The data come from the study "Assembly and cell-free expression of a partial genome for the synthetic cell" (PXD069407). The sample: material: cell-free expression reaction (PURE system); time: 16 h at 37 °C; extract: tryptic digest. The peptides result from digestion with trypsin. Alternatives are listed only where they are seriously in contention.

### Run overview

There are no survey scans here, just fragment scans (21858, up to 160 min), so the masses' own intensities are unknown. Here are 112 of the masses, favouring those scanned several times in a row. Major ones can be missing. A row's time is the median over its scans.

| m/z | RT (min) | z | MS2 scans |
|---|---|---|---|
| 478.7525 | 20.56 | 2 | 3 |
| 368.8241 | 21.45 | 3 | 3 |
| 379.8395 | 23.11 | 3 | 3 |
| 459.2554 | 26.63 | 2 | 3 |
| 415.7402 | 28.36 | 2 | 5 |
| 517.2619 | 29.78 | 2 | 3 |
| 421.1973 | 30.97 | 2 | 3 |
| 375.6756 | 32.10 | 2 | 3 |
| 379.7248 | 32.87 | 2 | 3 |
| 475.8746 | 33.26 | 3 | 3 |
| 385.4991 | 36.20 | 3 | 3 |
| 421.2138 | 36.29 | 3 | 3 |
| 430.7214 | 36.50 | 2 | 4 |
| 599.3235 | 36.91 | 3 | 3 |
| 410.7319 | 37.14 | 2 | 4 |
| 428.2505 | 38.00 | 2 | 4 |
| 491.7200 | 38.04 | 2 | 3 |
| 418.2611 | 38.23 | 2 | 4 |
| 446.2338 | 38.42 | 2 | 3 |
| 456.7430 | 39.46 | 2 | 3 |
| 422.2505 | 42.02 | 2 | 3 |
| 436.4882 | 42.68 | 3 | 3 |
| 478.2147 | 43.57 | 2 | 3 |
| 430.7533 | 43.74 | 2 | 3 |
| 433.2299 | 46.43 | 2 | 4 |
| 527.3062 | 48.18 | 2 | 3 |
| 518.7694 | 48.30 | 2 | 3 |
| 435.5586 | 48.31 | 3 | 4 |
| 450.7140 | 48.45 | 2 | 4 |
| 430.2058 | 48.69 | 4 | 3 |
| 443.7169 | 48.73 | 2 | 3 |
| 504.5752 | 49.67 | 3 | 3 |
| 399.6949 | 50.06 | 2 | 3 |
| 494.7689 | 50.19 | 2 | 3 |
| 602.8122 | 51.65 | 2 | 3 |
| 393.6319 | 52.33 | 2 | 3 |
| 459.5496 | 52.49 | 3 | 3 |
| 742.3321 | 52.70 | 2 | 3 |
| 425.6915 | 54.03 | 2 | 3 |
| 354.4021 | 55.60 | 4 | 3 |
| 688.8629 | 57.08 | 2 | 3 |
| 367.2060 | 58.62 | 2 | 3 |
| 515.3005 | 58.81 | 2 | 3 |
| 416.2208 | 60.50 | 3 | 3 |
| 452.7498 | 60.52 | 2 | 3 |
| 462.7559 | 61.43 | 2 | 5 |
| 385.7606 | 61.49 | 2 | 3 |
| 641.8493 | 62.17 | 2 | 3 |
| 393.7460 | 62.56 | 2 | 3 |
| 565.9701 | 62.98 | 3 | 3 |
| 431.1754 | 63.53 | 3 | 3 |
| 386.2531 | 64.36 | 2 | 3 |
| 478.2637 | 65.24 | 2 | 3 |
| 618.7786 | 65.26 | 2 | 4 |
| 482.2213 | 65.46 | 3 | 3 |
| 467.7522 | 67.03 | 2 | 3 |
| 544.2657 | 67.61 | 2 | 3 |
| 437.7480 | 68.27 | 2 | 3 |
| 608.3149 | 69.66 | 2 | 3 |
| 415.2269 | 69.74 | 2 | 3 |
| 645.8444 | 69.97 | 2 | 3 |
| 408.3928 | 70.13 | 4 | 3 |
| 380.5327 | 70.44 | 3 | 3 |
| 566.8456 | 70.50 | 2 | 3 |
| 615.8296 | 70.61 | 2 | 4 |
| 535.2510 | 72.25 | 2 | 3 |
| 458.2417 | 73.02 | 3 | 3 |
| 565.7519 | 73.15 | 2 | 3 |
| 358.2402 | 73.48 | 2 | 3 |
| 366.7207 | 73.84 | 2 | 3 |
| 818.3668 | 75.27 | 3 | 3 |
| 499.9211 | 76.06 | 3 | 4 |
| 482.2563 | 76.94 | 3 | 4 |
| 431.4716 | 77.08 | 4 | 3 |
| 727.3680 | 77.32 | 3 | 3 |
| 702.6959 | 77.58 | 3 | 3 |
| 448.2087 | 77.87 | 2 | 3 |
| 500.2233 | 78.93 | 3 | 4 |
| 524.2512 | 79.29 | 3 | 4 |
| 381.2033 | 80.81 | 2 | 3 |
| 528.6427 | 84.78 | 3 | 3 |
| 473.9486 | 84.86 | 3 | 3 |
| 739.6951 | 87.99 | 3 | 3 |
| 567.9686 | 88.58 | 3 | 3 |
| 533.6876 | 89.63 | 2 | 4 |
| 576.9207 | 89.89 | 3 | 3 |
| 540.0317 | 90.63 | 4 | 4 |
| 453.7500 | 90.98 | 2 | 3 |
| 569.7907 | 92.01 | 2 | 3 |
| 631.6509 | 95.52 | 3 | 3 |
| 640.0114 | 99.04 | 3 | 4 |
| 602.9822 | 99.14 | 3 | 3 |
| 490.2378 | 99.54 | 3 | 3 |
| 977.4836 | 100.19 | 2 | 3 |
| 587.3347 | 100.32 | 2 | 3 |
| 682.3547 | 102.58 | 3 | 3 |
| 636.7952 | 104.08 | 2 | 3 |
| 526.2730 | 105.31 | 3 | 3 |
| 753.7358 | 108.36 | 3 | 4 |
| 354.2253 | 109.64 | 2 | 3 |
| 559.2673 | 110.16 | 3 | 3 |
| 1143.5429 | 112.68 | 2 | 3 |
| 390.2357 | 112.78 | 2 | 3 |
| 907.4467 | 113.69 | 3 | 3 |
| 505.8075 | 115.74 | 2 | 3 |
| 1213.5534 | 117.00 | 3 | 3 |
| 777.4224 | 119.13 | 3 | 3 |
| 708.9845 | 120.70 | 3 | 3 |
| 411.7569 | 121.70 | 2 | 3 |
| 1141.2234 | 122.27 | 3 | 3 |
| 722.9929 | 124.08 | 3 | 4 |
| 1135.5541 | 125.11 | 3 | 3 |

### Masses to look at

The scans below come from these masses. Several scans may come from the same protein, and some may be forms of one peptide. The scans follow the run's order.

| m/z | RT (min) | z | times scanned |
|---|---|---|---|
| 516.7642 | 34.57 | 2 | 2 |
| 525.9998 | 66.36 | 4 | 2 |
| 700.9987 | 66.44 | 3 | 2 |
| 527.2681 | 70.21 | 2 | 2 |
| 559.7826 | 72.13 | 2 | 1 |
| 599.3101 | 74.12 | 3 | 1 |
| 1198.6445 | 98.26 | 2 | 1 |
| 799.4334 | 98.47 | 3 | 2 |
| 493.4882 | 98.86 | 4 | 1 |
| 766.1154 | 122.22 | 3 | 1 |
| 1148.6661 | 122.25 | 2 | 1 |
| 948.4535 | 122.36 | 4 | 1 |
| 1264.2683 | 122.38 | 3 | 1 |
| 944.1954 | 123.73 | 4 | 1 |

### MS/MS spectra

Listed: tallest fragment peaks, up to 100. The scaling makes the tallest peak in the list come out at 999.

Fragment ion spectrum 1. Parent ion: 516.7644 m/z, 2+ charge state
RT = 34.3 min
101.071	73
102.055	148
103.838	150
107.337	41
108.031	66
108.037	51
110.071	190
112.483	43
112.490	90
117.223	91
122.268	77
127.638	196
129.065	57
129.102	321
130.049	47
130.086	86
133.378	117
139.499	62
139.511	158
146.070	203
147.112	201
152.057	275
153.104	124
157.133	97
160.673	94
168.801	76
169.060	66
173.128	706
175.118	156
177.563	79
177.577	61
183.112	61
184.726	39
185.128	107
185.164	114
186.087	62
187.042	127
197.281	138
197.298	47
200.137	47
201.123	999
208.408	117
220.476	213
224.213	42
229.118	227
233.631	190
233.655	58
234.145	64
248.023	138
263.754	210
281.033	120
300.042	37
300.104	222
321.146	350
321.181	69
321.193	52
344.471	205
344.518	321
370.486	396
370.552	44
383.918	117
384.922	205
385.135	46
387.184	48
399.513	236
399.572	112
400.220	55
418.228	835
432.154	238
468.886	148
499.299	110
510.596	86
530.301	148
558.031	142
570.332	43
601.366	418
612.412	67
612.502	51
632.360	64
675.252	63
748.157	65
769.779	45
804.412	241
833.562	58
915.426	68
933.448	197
Proposed sequence: VEGDTLPSSK (confidence 99%)
Peak labels:
102.055 → imm(E)
129.102 → y1-H2O
130.086 → y1-NH3
147.112 → y1
201.123 → a2
229.118 → b2
234.145 → y2
321.181 → y3
387.184 → internal GDTL
400.220 → y4-H2O
418.228 → y4
632.360 → y6
804.412 → y8
915.426 → y9-H2O
933.448 → y9

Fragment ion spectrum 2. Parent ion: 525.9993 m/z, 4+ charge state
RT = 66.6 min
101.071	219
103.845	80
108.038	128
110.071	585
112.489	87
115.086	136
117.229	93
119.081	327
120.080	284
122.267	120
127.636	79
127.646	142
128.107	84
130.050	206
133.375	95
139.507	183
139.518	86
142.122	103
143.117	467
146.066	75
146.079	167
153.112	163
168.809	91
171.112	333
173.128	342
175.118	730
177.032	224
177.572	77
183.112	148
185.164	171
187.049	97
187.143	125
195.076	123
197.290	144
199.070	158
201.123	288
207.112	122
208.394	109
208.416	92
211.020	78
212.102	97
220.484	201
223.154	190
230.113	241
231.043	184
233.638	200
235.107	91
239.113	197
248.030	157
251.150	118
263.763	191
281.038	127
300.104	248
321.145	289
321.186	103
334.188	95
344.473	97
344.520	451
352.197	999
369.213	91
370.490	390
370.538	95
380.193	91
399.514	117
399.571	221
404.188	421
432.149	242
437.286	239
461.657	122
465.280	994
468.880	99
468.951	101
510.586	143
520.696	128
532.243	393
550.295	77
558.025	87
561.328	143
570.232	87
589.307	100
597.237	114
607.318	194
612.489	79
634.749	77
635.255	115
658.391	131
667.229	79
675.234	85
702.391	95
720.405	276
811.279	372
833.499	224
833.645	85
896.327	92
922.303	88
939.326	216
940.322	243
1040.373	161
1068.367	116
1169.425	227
Proposed sequence: ITHIPTGIVTQC[+305.0682]QNDR (confidence 90%)
Peak labels:
101.071 → imm(Q)
110.071 → imm(H)
175.118 → y1
187.143 → a2
334.188 → b3-H2O
352.197 → b3
369.213 → internal IPTG
404.188 → y3
437.286 → a4
461.657 → y5-H2O^2+
465.280 → b4
532.243 → y4
634.749 → y8^2+
635.255 → y8^2+ isotope
702.391 → b7-H2O
720.405 → b7
922.303 → y5-H2O
940.322 → y5
1068.367 → y6
1169.425 → y7

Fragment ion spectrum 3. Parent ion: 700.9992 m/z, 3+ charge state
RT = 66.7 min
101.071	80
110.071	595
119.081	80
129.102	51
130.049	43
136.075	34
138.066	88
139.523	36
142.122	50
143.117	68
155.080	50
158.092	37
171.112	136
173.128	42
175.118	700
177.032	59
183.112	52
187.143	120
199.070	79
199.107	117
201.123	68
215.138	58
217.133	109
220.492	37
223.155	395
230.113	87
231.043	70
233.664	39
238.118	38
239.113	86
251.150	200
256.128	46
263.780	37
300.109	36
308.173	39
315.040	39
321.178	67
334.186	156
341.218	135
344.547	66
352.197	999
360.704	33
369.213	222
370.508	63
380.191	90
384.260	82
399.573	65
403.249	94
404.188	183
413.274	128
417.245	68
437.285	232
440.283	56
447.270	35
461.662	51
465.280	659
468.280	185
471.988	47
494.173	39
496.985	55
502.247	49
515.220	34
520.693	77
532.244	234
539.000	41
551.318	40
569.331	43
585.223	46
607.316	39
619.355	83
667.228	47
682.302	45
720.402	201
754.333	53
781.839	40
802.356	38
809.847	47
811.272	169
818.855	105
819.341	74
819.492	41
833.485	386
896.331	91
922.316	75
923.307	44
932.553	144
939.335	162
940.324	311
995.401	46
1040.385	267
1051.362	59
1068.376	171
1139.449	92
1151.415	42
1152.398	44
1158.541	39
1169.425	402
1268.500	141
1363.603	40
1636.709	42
The same neutral mass as scan 2, at another charge and at about the same time. The peaks in common include that scan's b4, b7, y1, y3, y4, y5, y6 and y7.
Proposed sequence: ITHIPTGIVTQC[+305.0682]QNDR (confidence 90%)
Peak labels:
101.071 → imm(Q)
110.071 → imm(H)
143.117 → internal GI-CO
158.092 → y1-NH3
171.112 → internal GI
173.128 → internal VT-CO
175.118 → y1
183.112 → internal VT-H2O
187.143 → a2
199.107 → internal PT
201.123 → internal VT
215.138 → b2
223.155 → internal HI-CO
230.113 → internal TQ
238.118 → internal PTG-H2O
239.113 → internal TH
251.150 → internal HI
256.128 → internal PTG
334.186 → b3-H2O
352.197 → b3
360.704 → b7^2+
369.213 → internal IPTG
404.188 → y3
417.245 → b8^2+
437.285 → a4
447.270 → b4-H2O
461.662 → y5-H2O^2+
465.280 → b4
468.280 → internal PTGIV
515.220 → y4-NH3
532.244 → y4
569.331 → internal PTGIVT
585.223 → y7^2+
720.402 → b7
809.847 → y12-H2O^2+
818.855 → y12^2+
833.485 → b8
922.316 → y5-H2O
932.553 → b9
940.324 → y5
1051.362 → y6-NH3
1068.376 → y6
1151.415 → y7-H2O
1152.398 → y7-NH3
1169.425 → y7
1268.500 → y8
1636.709 → y12

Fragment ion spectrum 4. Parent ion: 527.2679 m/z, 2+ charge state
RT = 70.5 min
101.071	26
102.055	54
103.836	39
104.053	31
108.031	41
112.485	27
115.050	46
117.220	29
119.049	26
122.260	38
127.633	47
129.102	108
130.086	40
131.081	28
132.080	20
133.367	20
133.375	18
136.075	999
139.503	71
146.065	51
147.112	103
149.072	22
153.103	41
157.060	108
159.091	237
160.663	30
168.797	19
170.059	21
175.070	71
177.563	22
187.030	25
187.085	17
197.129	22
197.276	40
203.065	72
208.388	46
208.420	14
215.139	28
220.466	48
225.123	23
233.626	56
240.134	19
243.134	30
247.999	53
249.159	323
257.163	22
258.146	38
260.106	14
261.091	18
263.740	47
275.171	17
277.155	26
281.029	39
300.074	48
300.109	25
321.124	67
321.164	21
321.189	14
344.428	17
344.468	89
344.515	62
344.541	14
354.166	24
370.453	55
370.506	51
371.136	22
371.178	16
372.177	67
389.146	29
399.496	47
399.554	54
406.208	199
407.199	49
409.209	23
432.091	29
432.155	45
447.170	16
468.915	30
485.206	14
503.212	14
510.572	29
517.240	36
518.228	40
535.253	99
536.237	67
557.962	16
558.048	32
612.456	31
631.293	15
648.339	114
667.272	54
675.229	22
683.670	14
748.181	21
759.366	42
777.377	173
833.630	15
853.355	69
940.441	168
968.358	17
Proposed sequence: LYELEMQK (confidence 99%)
Peak labels:
101.071 → imm(Q)
102.055 → imm(E)
104.053 → imm(M)
129.102 → y1-H2O
130.086 → y1-NH3
136.075 → imm(Y)
147.112 → y1
215.139 → internal EL-CO
225.123 → internal EL-H2O
243.134 → internal EL
249.159 → a2
258.146 → y2-NH3
260.106 → internal MQ
261.091 → internal EM
275.171 → y2
277.155 → b2
354.166 → internal ELE-H2O
372.177 → internal ELE
406.208 → y3
503.212 → internal ELEM
517.240 → y4-H2O
518.228 → y4-NH3
535.253 → y4
648.339 → y5
759.366 → y6-H2O
777.377 → y6
940.441 → y7
Another precursor seems to contribute: SDWMEMEK, charge 2, m/z 528.21; its peaks: b2 203.065, b3 389.146, y4 536.237, y5 667.272, y6 853.355

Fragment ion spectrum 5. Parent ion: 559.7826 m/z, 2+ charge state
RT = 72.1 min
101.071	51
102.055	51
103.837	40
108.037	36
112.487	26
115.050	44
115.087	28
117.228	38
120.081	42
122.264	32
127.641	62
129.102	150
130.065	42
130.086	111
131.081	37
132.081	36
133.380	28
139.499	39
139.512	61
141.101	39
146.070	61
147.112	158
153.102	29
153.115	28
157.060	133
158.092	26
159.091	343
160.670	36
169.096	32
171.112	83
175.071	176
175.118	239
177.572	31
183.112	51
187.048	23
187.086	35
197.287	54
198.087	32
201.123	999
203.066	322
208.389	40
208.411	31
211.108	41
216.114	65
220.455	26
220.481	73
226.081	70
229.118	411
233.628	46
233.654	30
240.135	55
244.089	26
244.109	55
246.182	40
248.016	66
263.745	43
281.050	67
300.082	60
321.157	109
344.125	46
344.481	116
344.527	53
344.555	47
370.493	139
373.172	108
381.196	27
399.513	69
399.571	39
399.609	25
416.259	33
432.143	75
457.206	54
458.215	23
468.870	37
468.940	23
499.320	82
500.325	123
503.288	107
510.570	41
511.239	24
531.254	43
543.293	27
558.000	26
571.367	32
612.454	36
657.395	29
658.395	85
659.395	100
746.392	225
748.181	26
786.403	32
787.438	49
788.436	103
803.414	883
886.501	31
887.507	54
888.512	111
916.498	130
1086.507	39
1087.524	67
Proposed sequence: SDIGWGSQIR (confidence 99%)
Peak labels:
101.071 → imm(Q)
158.092 → y1-NH3
159.091 → imm(W)
175.071 → a2
175.118 → y1
203.066 → b2
373.172 → b4
416.259 → y3
503.288 → y4
543.293 → y5-NH3
746.392 → y6
803.414 → y7
916.498 → y8

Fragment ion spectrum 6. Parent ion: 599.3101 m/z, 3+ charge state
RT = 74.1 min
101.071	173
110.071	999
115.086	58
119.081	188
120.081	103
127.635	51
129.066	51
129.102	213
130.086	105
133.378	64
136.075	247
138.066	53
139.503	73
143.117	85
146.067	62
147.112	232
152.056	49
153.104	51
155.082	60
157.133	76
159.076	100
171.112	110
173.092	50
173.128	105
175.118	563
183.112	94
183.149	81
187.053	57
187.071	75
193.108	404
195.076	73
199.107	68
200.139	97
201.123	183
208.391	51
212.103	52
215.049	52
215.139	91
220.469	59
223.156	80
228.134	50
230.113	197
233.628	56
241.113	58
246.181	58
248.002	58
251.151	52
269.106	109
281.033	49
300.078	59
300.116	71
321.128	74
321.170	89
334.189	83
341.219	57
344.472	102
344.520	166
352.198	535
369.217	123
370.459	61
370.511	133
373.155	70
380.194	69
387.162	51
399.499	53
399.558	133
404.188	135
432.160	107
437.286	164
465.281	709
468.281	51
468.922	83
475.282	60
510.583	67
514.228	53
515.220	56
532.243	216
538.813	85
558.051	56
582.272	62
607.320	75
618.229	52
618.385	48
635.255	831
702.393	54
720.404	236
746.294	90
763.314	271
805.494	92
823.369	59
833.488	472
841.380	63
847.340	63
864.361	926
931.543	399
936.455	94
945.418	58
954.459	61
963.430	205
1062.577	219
Against scan 2, the neutral mass is about 305.06 Da lighter. The peaks in common include scan 2's b3, b4, b7, y1, y3 and y4. Moved by the same mass: scan 2's y5 to 635.255, y6 to 763.314, y7 to 864.361.
Proposed sequence: ITHIPTGIVTQCQNDR (confidence 99%)
Peak labels:
101.071 → imm(Q)
110.071 → imm(H)
143.117 → internal GI-CO
159.076 → internal TG
171.112 → internal GI
173.128 → internal VT-CO
175.118 → y1
183.112 → internal VT-H2O
199.107 → internal PT
201.123 → internal VT
212.103 → internal TQ-H2O
215.139 → b2
223.156 → internal HI-CO
230.113 → internal TQ
251.151 → internal HI
334.189 → b3-H2O
352.198 → b3
373.155 → y6-H2O^2+
387.162 → y3-NH3
404.188 → y3
437.286 → a4
465.281 → b4
468.281 → internal PTGIV
515.220 → y4-NH3
532.243 → y4
618.229 → y5-NH3
635.255 → y5
702.393 → b7-H2O
720.404 → b7
746.294 → y6-NH3
763.314 → y6
805.494 → a8
833.488 → b8
847.340 → y7-NH3
864.361 → y7
945.418 → y8-H2O
963.430 → y8

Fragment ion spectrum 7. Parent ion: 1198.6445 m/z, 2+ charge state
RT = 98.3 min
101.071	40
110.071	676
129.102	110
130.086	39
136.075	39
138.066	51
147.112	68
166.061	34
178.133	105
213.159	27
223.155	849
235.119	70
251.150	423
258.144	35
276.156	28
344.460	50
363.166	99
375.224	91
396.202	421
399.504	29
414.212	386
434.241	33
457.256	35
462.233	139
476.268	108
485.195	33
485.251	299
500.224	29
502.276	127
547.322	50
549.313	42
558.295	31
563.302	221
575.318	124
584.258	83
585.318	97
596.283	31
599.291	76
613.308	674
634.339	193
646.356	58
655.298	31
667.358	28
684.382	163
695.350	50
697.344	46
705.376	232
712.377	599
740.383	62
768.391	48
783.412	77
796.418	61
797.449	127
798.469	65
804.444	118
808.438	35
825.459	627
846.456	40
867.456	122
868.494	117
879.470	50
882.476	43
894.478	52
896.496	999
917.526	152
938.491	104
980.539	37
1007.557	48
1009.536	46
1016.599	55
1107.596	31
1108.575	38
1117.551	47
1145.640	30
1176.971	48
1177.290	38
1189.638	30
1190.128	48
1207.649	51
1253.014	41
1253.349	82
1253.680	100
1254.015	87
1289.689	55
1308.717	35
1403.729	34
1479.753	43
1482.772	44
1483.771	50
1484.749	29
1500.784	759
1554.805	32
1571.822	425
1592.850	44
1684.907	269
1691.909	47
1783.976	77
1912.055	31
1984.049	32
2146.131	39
Proposed sequence: HIYAQVIAPNGSEVLVAASTVEK (confidence 99%)
Peak labels:
101.071 → imm(Q)
110.071 → imm(H)
129.102 → y1-H2O
130.086 → y1-NH3
136.075 → imm(Y)
147.112 → y1
213.159 → internal VI
223.155 → a2
251.150 → b2
258.144 → y2-H2O
276.156 → y2
363.166 → internal YAQ
375.224 → y3
396.202 → b3-H2O
414.212 → b3
457.256 → a4
462.233 → internal YAQV
476.268 → y4
485.195 → internal PNGSE
485.251 → b4
563.302 → y5
596.283 → b5-NH3
613.308 → b5
634.339 → y6
684.382 → a6
695.350 → b6-NH3
705.376 → y7
712.377 → b6
740.383 → b14^2+
804.444 → y8
808.438 → b7-NH3
825.459 → b7
846.456 → b16^2+
879.470 → b8-NH3
896.496 → b8
917.526 → y9
1016.599 → y10
1107.596 → b10
1145.640 → y11
1189.638 → prec-H2O^2+
1190.128 → prec-NH3^2+
1289.689 → y13
1403.729 → y14
1479.753 → b14
1482.772 → y15-H2O
1483.771 → y15-NH3
1500.784 → y15
1554.805 → y16-NH3
1571.822 → y16
1592.850 → b15
1684.907 → y17
1691.909 → b16
1783.976 → y18
2146.131 → y21

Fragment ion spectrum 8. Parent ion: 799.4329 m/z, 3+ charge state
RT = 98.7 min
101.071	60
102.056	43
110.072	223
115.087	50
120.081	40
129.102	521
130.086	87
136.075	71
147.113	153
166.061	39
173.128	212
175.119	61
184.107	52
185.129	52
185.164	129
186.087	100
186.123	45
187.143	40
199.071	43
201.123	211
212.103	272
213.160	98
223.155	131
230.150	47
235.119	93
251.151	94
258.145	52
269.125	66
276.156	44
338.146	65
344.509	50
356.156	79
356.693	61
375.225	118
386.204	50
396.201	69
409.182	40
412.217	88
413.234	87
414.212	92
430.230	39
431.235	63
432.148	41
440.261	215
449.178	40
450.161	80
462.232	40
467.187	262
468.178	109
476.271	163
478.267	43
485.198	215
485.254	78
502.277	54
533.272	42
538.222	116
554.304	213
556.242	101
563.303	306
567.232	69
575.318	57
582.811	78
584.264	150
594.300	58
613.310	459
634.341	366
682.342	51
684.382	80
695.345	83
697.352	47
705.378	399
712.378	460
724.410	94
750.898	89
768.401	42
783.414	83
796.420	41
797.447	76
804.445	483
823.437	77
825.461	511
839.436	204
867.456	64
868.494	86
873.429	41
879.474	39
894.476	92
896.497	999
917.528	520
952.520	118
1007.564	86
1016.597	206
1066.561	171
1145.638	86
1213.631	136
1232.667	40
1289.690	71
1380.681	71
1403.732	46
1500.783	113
The same neutral mass as scan 7, at another charge and at about the same time. Shared peaks include scan 7's y7, y8, y9, y10, y11, y13, y14 and y15.
Proposed sequence: HIYAQVIAPNGSEVLVAASTVEK (confidence 99%)
Peak labels:
101.071 → imm(Q)
102.056 → imm(E)
110.072 → imm(H)
129.102 → y1-H2O
130.086 → y1-NH3
136.075 → imm(Y)
147.113 → y1
173.128 → internal TV-CO
184.107 → internal PN-CO
185.129 → internal IA
185.164 → internal VI-CO
201.123 → internal TV
212.103 → internal PN
213.160 → internal VI
223.155 → a2
251.151 → b2
258.145 → y2-H2O
269.125 → internal PNG
276.156 → y2
356.156 → internal PNGS
356.693 → b6^2+
375.225 → y3
396.201 → b3-H2O
413.234 → b7^2+
414.212 → b3
462.232 → internal YAQV
476.271 → y4
485.198 → internal PNGSE
485.254 → b4
554.304 → b10^2+
563.303 → y5
582.811 → b11^2+
584.264 → internal PNGSEV
613.310 → b5
634.341 → y6
682.342 → b13-NH3^2+
684.382 → a6
695.345 → b6-NH3
705.378 → y7
712.378 → b6
750.898 → y15^2+
804.445 → y8
825.461 → b7
879.474 → b8-NH3
896.497 → b8
917.528 → y9
1016.597 → y10
1145.638 → y11
1232.667 → y12
1289.690 → y13
1380.681 → b13
1403.732 → y14
1500.783 → y15

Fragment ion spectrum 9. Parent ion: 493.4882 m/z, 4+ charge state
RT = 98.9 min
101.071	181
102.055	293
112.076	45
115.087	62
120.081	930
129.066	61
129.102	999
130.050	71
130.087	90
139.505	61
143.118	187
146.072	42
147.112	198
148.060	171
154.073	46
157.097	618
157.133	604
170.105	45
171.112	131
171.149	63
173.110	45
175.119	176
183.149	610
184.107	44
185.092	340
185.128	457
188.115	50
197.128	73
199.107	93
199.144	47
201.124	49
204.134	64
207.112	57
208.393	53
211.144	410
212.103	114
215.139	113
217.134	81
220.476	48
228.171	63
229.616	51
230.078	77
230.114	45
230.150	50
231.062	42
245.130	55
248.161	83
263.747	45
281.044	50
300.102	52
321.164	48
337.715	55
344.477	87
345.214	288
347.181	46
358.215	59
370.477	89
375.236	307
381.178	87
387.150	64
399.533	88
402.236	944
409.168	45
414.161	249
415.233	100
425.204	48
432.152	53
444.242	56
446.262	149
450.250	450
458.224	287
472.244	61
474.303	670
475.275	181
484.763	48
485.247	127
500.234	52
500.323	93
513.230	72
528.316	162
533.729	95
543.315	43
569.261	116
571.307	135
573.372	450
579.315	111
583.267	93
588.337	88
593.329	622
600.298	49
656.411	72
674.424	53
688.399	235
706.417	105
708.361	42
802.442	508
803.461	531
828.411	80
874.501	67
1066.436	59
Proposed sequence: no peptide assigned

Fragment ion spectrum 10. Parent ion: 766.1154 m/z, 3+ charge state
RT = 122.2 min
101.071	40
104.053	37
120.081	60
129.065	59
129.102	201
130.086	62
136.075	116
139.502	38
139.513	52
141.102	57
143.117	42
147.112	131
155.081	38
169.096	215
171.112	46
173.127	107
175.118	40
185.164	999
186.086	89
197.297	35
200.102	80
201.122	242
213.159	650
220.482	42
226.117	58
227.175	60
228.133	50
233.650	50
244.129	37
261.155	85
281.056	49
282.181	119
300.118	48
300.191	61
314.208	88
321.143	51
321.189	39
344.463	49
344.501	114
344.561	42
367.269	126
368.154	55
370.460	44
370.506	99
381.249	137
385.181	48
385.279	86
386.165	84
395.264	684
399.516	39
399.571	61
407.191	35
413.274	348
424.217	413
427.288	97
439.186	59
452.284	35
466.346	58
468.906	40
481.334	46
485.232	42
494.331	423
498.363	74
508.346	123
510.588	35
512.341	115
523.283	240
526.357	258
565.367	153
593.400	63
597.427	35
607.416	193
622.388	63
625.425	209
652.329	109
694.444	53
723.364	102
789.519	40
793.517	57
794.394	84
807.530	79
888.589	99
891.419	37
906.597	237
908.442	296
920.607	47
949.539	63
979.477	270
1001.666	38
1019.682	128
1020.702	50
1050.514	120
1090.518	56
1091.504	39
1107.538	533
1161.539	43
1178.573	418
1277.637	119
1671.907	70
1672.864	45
Proposed sequence: VLSLLVPALLVAGAANAAEVYNK (confidence 99%)
Peak labels:
101.071 → internal AG-CO
129.065 → internal AG
129.102 → y1-H2O
130.086 → y1-NH3
136.075 → imm(Y)
141.102 → internal PA-CO
143.117 → internal VA-CO
147.112 → y1
169.096 → internal PA
171.112 → internal VA
173.127 → internal LS-CO
185.164 → a2
186.086 → internal AN
200.102 → internal AGA
201.122 → internal LS
213.159 → b2
227.175 → internal LL
228.133 → internal VAG
244.129 → y2-NH3
261.155 → y2
282.181 → b3-H2O
300.191 → b3
314.208 → internal LSL
381.249 → internal LVPA
385.279 → a4
386.165 → internal NAAE
395.264 → b4-H2O
407.191 → y3-NH3
413.274 → b4
424.217 → y3
427.288 → internal LSLL
494.331 → internal PALLV
498.363 → a5
508.346 → b5-H2O
523.283 → y4
526.357 → b5
565.367 → internal PALLVA
597.427 → a6
607.416 → b6-H2O
625.425 → b6
652.329 → y5
723.364 → y6
793.517 → b8
794.394 → y7
888.589 → b9-H2O
891.419 → y8-NH3
906.597 → b9
908.442 → y8
979.477 → y9
1001.666 → b10-H2O
1019.682 → b10
1050.514 → y10
1090.518 → y11-NH3
1107.538 → y11
1161.539 → y12-NH3
1178.573 → y12
1277.637 → y13
1671.907 → y17

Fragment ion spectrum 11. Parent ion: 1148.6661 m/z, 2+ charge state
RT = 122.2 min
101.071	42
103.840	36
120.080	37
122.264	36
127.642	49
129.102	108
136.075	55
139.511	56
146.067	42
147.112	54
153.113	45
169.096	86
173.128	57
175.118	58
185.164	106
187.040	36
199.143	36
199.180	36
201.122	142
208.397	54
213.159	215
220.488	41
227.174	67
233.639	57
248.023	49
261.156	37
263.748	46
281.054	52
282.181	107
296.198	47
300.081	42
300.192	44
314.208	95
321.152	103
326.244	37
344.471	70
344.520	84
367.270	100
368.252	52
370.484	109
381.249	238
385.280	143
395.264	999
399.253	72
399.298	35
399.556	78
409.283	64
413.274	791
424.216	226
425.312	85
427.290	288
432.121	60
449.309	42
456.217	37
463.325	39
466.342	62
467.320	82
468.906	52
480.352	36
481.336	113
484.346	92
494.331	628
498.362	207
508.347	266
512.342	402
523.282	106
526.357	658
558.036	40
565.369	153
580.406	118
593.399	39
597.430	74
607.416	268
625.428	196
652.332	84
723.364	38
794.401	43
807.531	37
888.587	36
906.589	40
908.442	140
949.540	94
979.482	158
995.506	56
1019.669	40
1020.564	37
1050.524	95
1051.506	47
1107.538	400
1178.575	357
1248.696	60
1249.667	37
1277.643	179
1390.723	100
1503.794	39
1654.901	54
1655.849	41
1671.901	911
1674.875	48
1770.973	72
Same neutral mass as scan 10, at another charge and at about the same time. The peaks in common include scan 10's y7, y8, y9, y10, y11, y12, y13 and y17.
Proposed sequence: VLSLLVPALLVAGAANAAEVYNK (confidence 99%)
Peak labels:
129.102 → y1-H2O
136.075 → imm(Y)
147.112 → y1
169.096 → internal PA
173.128 → internal LS-CO
185.164 → a2
199.180 → internal LL-CO
201.122 → internal LS
213.159 → b2
227.174 → internal LL
261.156 → y2
282.181 → b3-H2O
296.198 → internal LSL-H2O
300.192 → b3
314.208 → internal LSL
326.244 → internal LLV
381.249 → internal LVPA
385.280 → a4
395.264 → b4-H2O
413.274 → b4
424.216 → y3
427.290 → internal LSLL
494.331 → internal PALLV
498.362 → a5
508.347 → b5-H2O
523.282 → y4
526.357 → b5
565.369 → internal PALLVA
597.430 → a6
607.416 → b6-H2O
625.428 → b6
652.332 → y5
723.364 → y6
794.401 → y7
888.587 → b9-H2O
906.589 → b9
908.442 → y8
979.482 → y9
1019.669 → b10
1050.524 → y10
1107.538 → y11
1178.575 → y12
1277.643 → y13
1390.723 → y14
1503.794 → y15
1671.901 → y17
1770.973 → y18

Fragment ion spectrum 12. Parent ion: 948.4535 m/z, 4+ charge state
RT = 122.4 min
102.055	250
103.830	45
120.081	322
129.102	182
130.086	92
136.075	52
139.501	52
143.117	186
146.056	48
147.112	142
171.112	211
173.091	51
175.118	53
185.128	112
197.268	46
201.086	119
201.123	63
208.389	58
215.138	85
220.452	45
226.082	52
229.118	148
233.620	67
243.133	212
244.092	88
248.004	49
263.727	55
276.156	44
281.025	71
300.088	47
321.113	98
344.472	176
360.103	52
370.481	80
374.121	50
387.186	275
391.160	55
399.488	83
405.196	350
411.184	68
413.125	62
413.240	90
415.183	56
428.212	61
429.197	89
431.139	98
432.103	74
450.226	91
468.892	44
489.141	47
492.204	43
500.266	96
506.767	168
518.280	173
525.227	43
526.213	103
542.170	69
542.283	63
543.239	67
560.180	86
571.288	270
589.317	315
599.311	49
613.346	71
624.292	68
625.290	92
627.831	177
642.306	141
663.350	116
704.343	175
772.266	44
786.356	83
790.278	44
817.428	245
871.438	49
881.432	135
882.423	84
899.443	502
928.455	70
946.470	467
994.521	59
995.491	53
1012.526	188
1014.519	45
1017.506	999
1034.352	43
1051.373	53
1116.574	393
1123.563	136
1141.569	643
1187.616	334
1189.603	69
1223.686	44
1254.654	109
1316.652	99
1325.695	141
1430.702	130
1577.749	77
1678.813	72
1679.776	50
Proposed sequence: QGLEDVSGLLELAVEADDEETFNEAVAELDALEEK (confidence 99%)
Peak labels:
102.055 → imm(E)
120.081 → imm(F)
129.102 → y1-H2O
130.086 → y1-NH3
143.117 → internal GL-CO
147.112 → y1
171.112 → internal GL
173.091 → internal EA-CO
185.128 → internal LA
201.086 → internal EA
201.123 → internal VE-CO
215.138 → internal LE-CO
226.082 → internal NE-H2O
229.118 → internal VE
243.133 → internal LE
244.092 → internal NE
276.156 → y2
360.103 → internal DDE
374.121 → internal DEE
387.186 → y3-H2O
391.160 → internal FNE
405.196 → y3
411.184 → b4-NH3
413.240 → internal GLLE
415.183 → internal GLED
428.212 → b4
429.197 → internal AELD
431.139 → internal EADD
489.141 → internal DDEE
492.204 → internal ETFN
500.266 → y4-H2O
518.280 → y4
525.227 → b5-H2O
526.213 → b5-NH3
543.239 → b5
589.317 → y5
624.292 → b6-H2O
642.306 → b6
704.343 → y6
786.356 → b8
817.428 → y7
881.432 → b9-H2O
882.423 → b9-NH3
899.443 → b9
928.455 → y8-H2O
946.470 → y8
994.521 → b10-H2O
1012.526 → b10
1017.506 → y9
1116.574 → y10
1123.563 → b11-H2O
1141.569 → b11
1187.616 → y11
1254.654 → b12
1316.652 → y12
1325.695 → b13
1430.702 → y13
1678.813 → y15

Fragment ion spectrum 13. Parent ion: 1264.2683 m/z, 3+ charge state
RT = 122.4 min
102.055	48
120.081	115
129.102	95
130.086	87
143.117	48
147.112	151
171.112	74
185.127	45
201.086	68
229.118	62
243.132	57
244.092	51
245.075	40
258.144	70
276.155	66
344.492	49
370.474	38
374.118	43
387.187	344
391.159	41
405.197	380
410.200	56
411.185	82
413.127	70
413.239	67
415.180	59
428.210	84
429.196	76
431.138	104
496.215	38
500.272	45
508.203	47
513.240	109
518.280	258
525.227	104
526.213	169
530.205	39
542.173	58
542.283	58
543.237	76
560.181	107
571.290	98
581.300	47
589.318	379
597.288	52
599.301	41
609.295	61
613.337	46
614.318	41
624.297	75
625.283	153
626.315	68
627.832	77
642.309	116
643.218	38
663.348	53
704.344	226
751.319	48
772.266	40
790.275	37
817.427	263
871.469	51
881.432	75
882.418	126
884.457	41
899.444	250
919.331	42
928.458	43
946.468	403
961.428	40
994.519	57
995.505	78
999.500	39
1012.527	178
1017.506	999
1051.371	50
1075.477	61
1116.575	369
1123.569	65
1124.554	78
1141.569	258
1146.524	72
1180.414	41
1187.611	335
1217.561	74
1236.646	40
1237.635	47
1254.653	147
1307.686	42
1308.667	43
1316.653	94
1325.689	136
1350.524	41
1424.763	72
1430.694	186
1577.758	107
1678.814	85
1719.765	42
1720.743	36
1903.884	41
The same neutral mass as scan 12, at another charge and at about the same time. Shared peaks include scan 12's y7, y8, y9, y10, y11, y12, y13 and y15.
Proposed sequence: QGLEDVSGLLELAVEADDEETFNEAVAELDALEEK (confidence 99%)
Peak labels:
102.055 → imm(E)
120.081 → imm(F)
129.102 → y1-H2O
130.086 → y1-NH3
143.117 → internal GL-CO
147.112 → y1
171.112 → internal GL
185.127 → internal LA
201.086 → internal EA
229.118 → internal VE
243.132 → internal LE
244.092 → internal NE
245.075 → internal ED
258.144 → y2-H2O
276.155 → y2
374.118 → internal DEE
387.187 → y3-H2O
391.159 → internal FNE
405.197 → y3
410.200 → b4-H2O
411.185 → b4-NH3
413.239 → internal GLLE
415.180 → internal GLED
428.210 → b4
429.196 → internal AELD
431.138 → internal EADD
500.272 → y4-H2O
518.280 → y4
525.227 → b5-H2O
526.213 → b5-NH3
543.237 → b5
589.318 → y5
624.297 → b6-H2O
625.283 → b6-NH3
642.309 → b6
704.344 → y6
817.427 → y7
881.432 → b9-H2O
882.418 → b9-NH3
899.444 → b9
928.458 → y8-H2O
946.468 → y8
994.519 → b10-H2O
995.505 → b10-NH3
999.500 → y9-H2O
1012.527 → b10
1017.506 → y9
1116.575 → y10
1123.569 → b11-H2O
1141.569 → b11
1187.611 → y11
1236.646 → b12-H2O
1237.635 → b12-NH3
1254.653 → b12
1307.686 → b13-H2O
1308.667 → b13-NH3
1316.653 → y12
1325.689 → b13
1424.763 → b14
1430.694 → y13
1577.758 → y14
1678.814 → y15
Another precursor seems to contribute: AQQNAIALMEEIAANFSYEM[+15.9949]IR, charge 2, m/z 1265.11; its peaks: b5 513.240, y8 1075.477, y9 1146.524, y10 1217.561, y14 1719.765, y16 1903.884

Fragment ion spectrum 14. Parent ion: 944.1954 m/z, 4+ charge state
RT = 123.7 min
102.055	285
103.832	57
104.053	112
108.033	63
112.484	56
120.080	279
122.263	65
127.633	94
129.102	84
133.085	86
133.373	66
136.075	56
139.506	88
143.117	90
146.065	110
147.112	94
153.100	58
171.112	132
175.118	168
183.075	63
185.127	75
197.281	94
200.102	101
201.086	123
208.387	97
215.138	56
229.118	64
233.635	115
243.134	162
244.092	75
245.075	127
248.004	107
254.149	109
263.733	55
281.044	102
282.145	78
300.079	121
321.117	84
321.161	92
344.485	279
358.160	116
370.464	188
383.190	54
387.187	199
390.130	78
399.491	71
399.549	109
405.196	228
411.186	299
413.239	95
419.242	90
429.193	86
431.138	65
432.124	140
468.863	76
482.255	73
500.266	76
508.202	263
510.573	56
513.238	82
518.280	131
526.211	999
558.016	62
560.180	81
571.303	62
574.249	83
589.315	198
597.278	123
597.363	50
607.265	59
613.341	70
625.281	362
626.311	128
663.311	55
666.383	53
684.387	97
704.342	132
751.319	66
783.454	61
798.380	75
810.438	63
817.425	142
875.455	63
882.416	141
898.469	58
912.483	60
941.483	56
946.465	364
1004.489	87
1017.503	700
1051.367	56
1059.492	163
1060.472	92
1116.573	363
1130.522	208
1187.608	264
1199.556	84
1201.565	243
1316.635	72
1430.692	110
Compared with scan 13, the neutral mass is about 17.03 Da lighter. The peaks in common include that scan's y5, y6, y7, y8, y9, y10, y11 and y13. Shifted by that mass: scan 13's b4 to 411.186, b5 to 526.211, b6 to 625.281, b9 to 882.416.
Proposed sequence: [-17.0265]-QGLEDVSGLLELAVEADDEETFNEAVAELDALEEK (confidence 99%)
Peak labels:
102.055 → imm(E)
120.080 → imm(F)
129.102 → y1-H2O
143.117 → internal GL-CO
147.112 → y1
171.112 → internal GL
183.075 → internal EA-H2O
185.127 → internal LA
201.086 → internal EA
215.138 → internal LE-CO
229.118 → internal VE
243.134 → internal LE
244.092 → internal NE
245.075 → internal ED
254.149 → a3
282.145 → b3
358.160 → internal LED
383.190 → a4
387.187 → y3-H2O
405.196 → y3
411.186 → b4
413.239 → internal GLLE
429.193 → internal AELD
431.138 → internal EADD
500.266 → y4-H2O
508.202 → b5-H2O
518.280 → y4
526.211 → b5
571.303 → y5-H2O
589.315 → y5
607.265 → b6-H2O
625.281 → b6
704.342 → y6
751.319 → b8-H2O
817.425 → y7
882.416 → b9
946.465 → y8
1017.503 → y9
1116.573 → y10
1187.608 → y11
1430.692 → y13

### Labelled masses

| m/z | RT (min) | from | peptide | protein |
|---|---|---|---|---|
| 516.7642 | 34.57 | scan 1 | VEGDTLPSSK | hisB |
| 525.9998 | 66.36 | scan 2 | ITHIPTGIVTQC[+305.0682]QNDR | prfB |
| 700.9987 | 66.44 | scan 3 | ITHIPTGIVTQC[+305.0682]QNDR | prfB |
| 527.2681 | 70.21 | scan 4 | LYELEMQK | prfB |
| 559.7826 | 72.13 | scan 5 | SDIGWGSQIR | prfB |
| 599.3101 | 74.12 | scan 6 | ITHIPTGIVTQCQNDR | prfB |
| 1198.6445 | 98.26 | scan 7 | HIYAQVIAPNGSEVLVAASTVEK | rplR |
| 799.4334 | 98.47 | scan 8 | HIYAQVIAPNGSEVLVAASTVEK | rplR |
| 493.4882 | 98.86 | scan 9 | unknown | - |
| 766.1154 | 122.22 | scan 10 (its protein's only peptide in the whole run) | VLSLLVPALLVAGAANAAEVYNK | ompC (rests on one peptide) |
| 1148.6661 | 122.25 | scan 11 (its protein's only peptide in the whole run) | VLSLLVPALLVAGAANAAEVYNK | ompC (rests on one peptide) |
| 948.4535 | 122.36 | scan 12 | QGLEDVSGLLELAVEADDEETFNEAVAELDALEEK | prfB |
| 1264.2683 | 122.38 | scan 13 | QGLEDVSGLLELAVEADDEETFNEAVAELDALEEK | prfB |
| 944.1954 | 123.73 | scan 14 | [-17.0265]-QGLEDVSGLLELAVEADDEETFNEAVAELDALEEK | prfB |

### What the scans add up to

- Scans 2, 3, 4, 5, 6, 12, 13 and 14: 4 peptides of Peptide chain release factor 2 (prfB, P66024, Escherichia coli). These scans cover residues 75-109, 263-278, 295-302 and 315-324 of its 365 residues.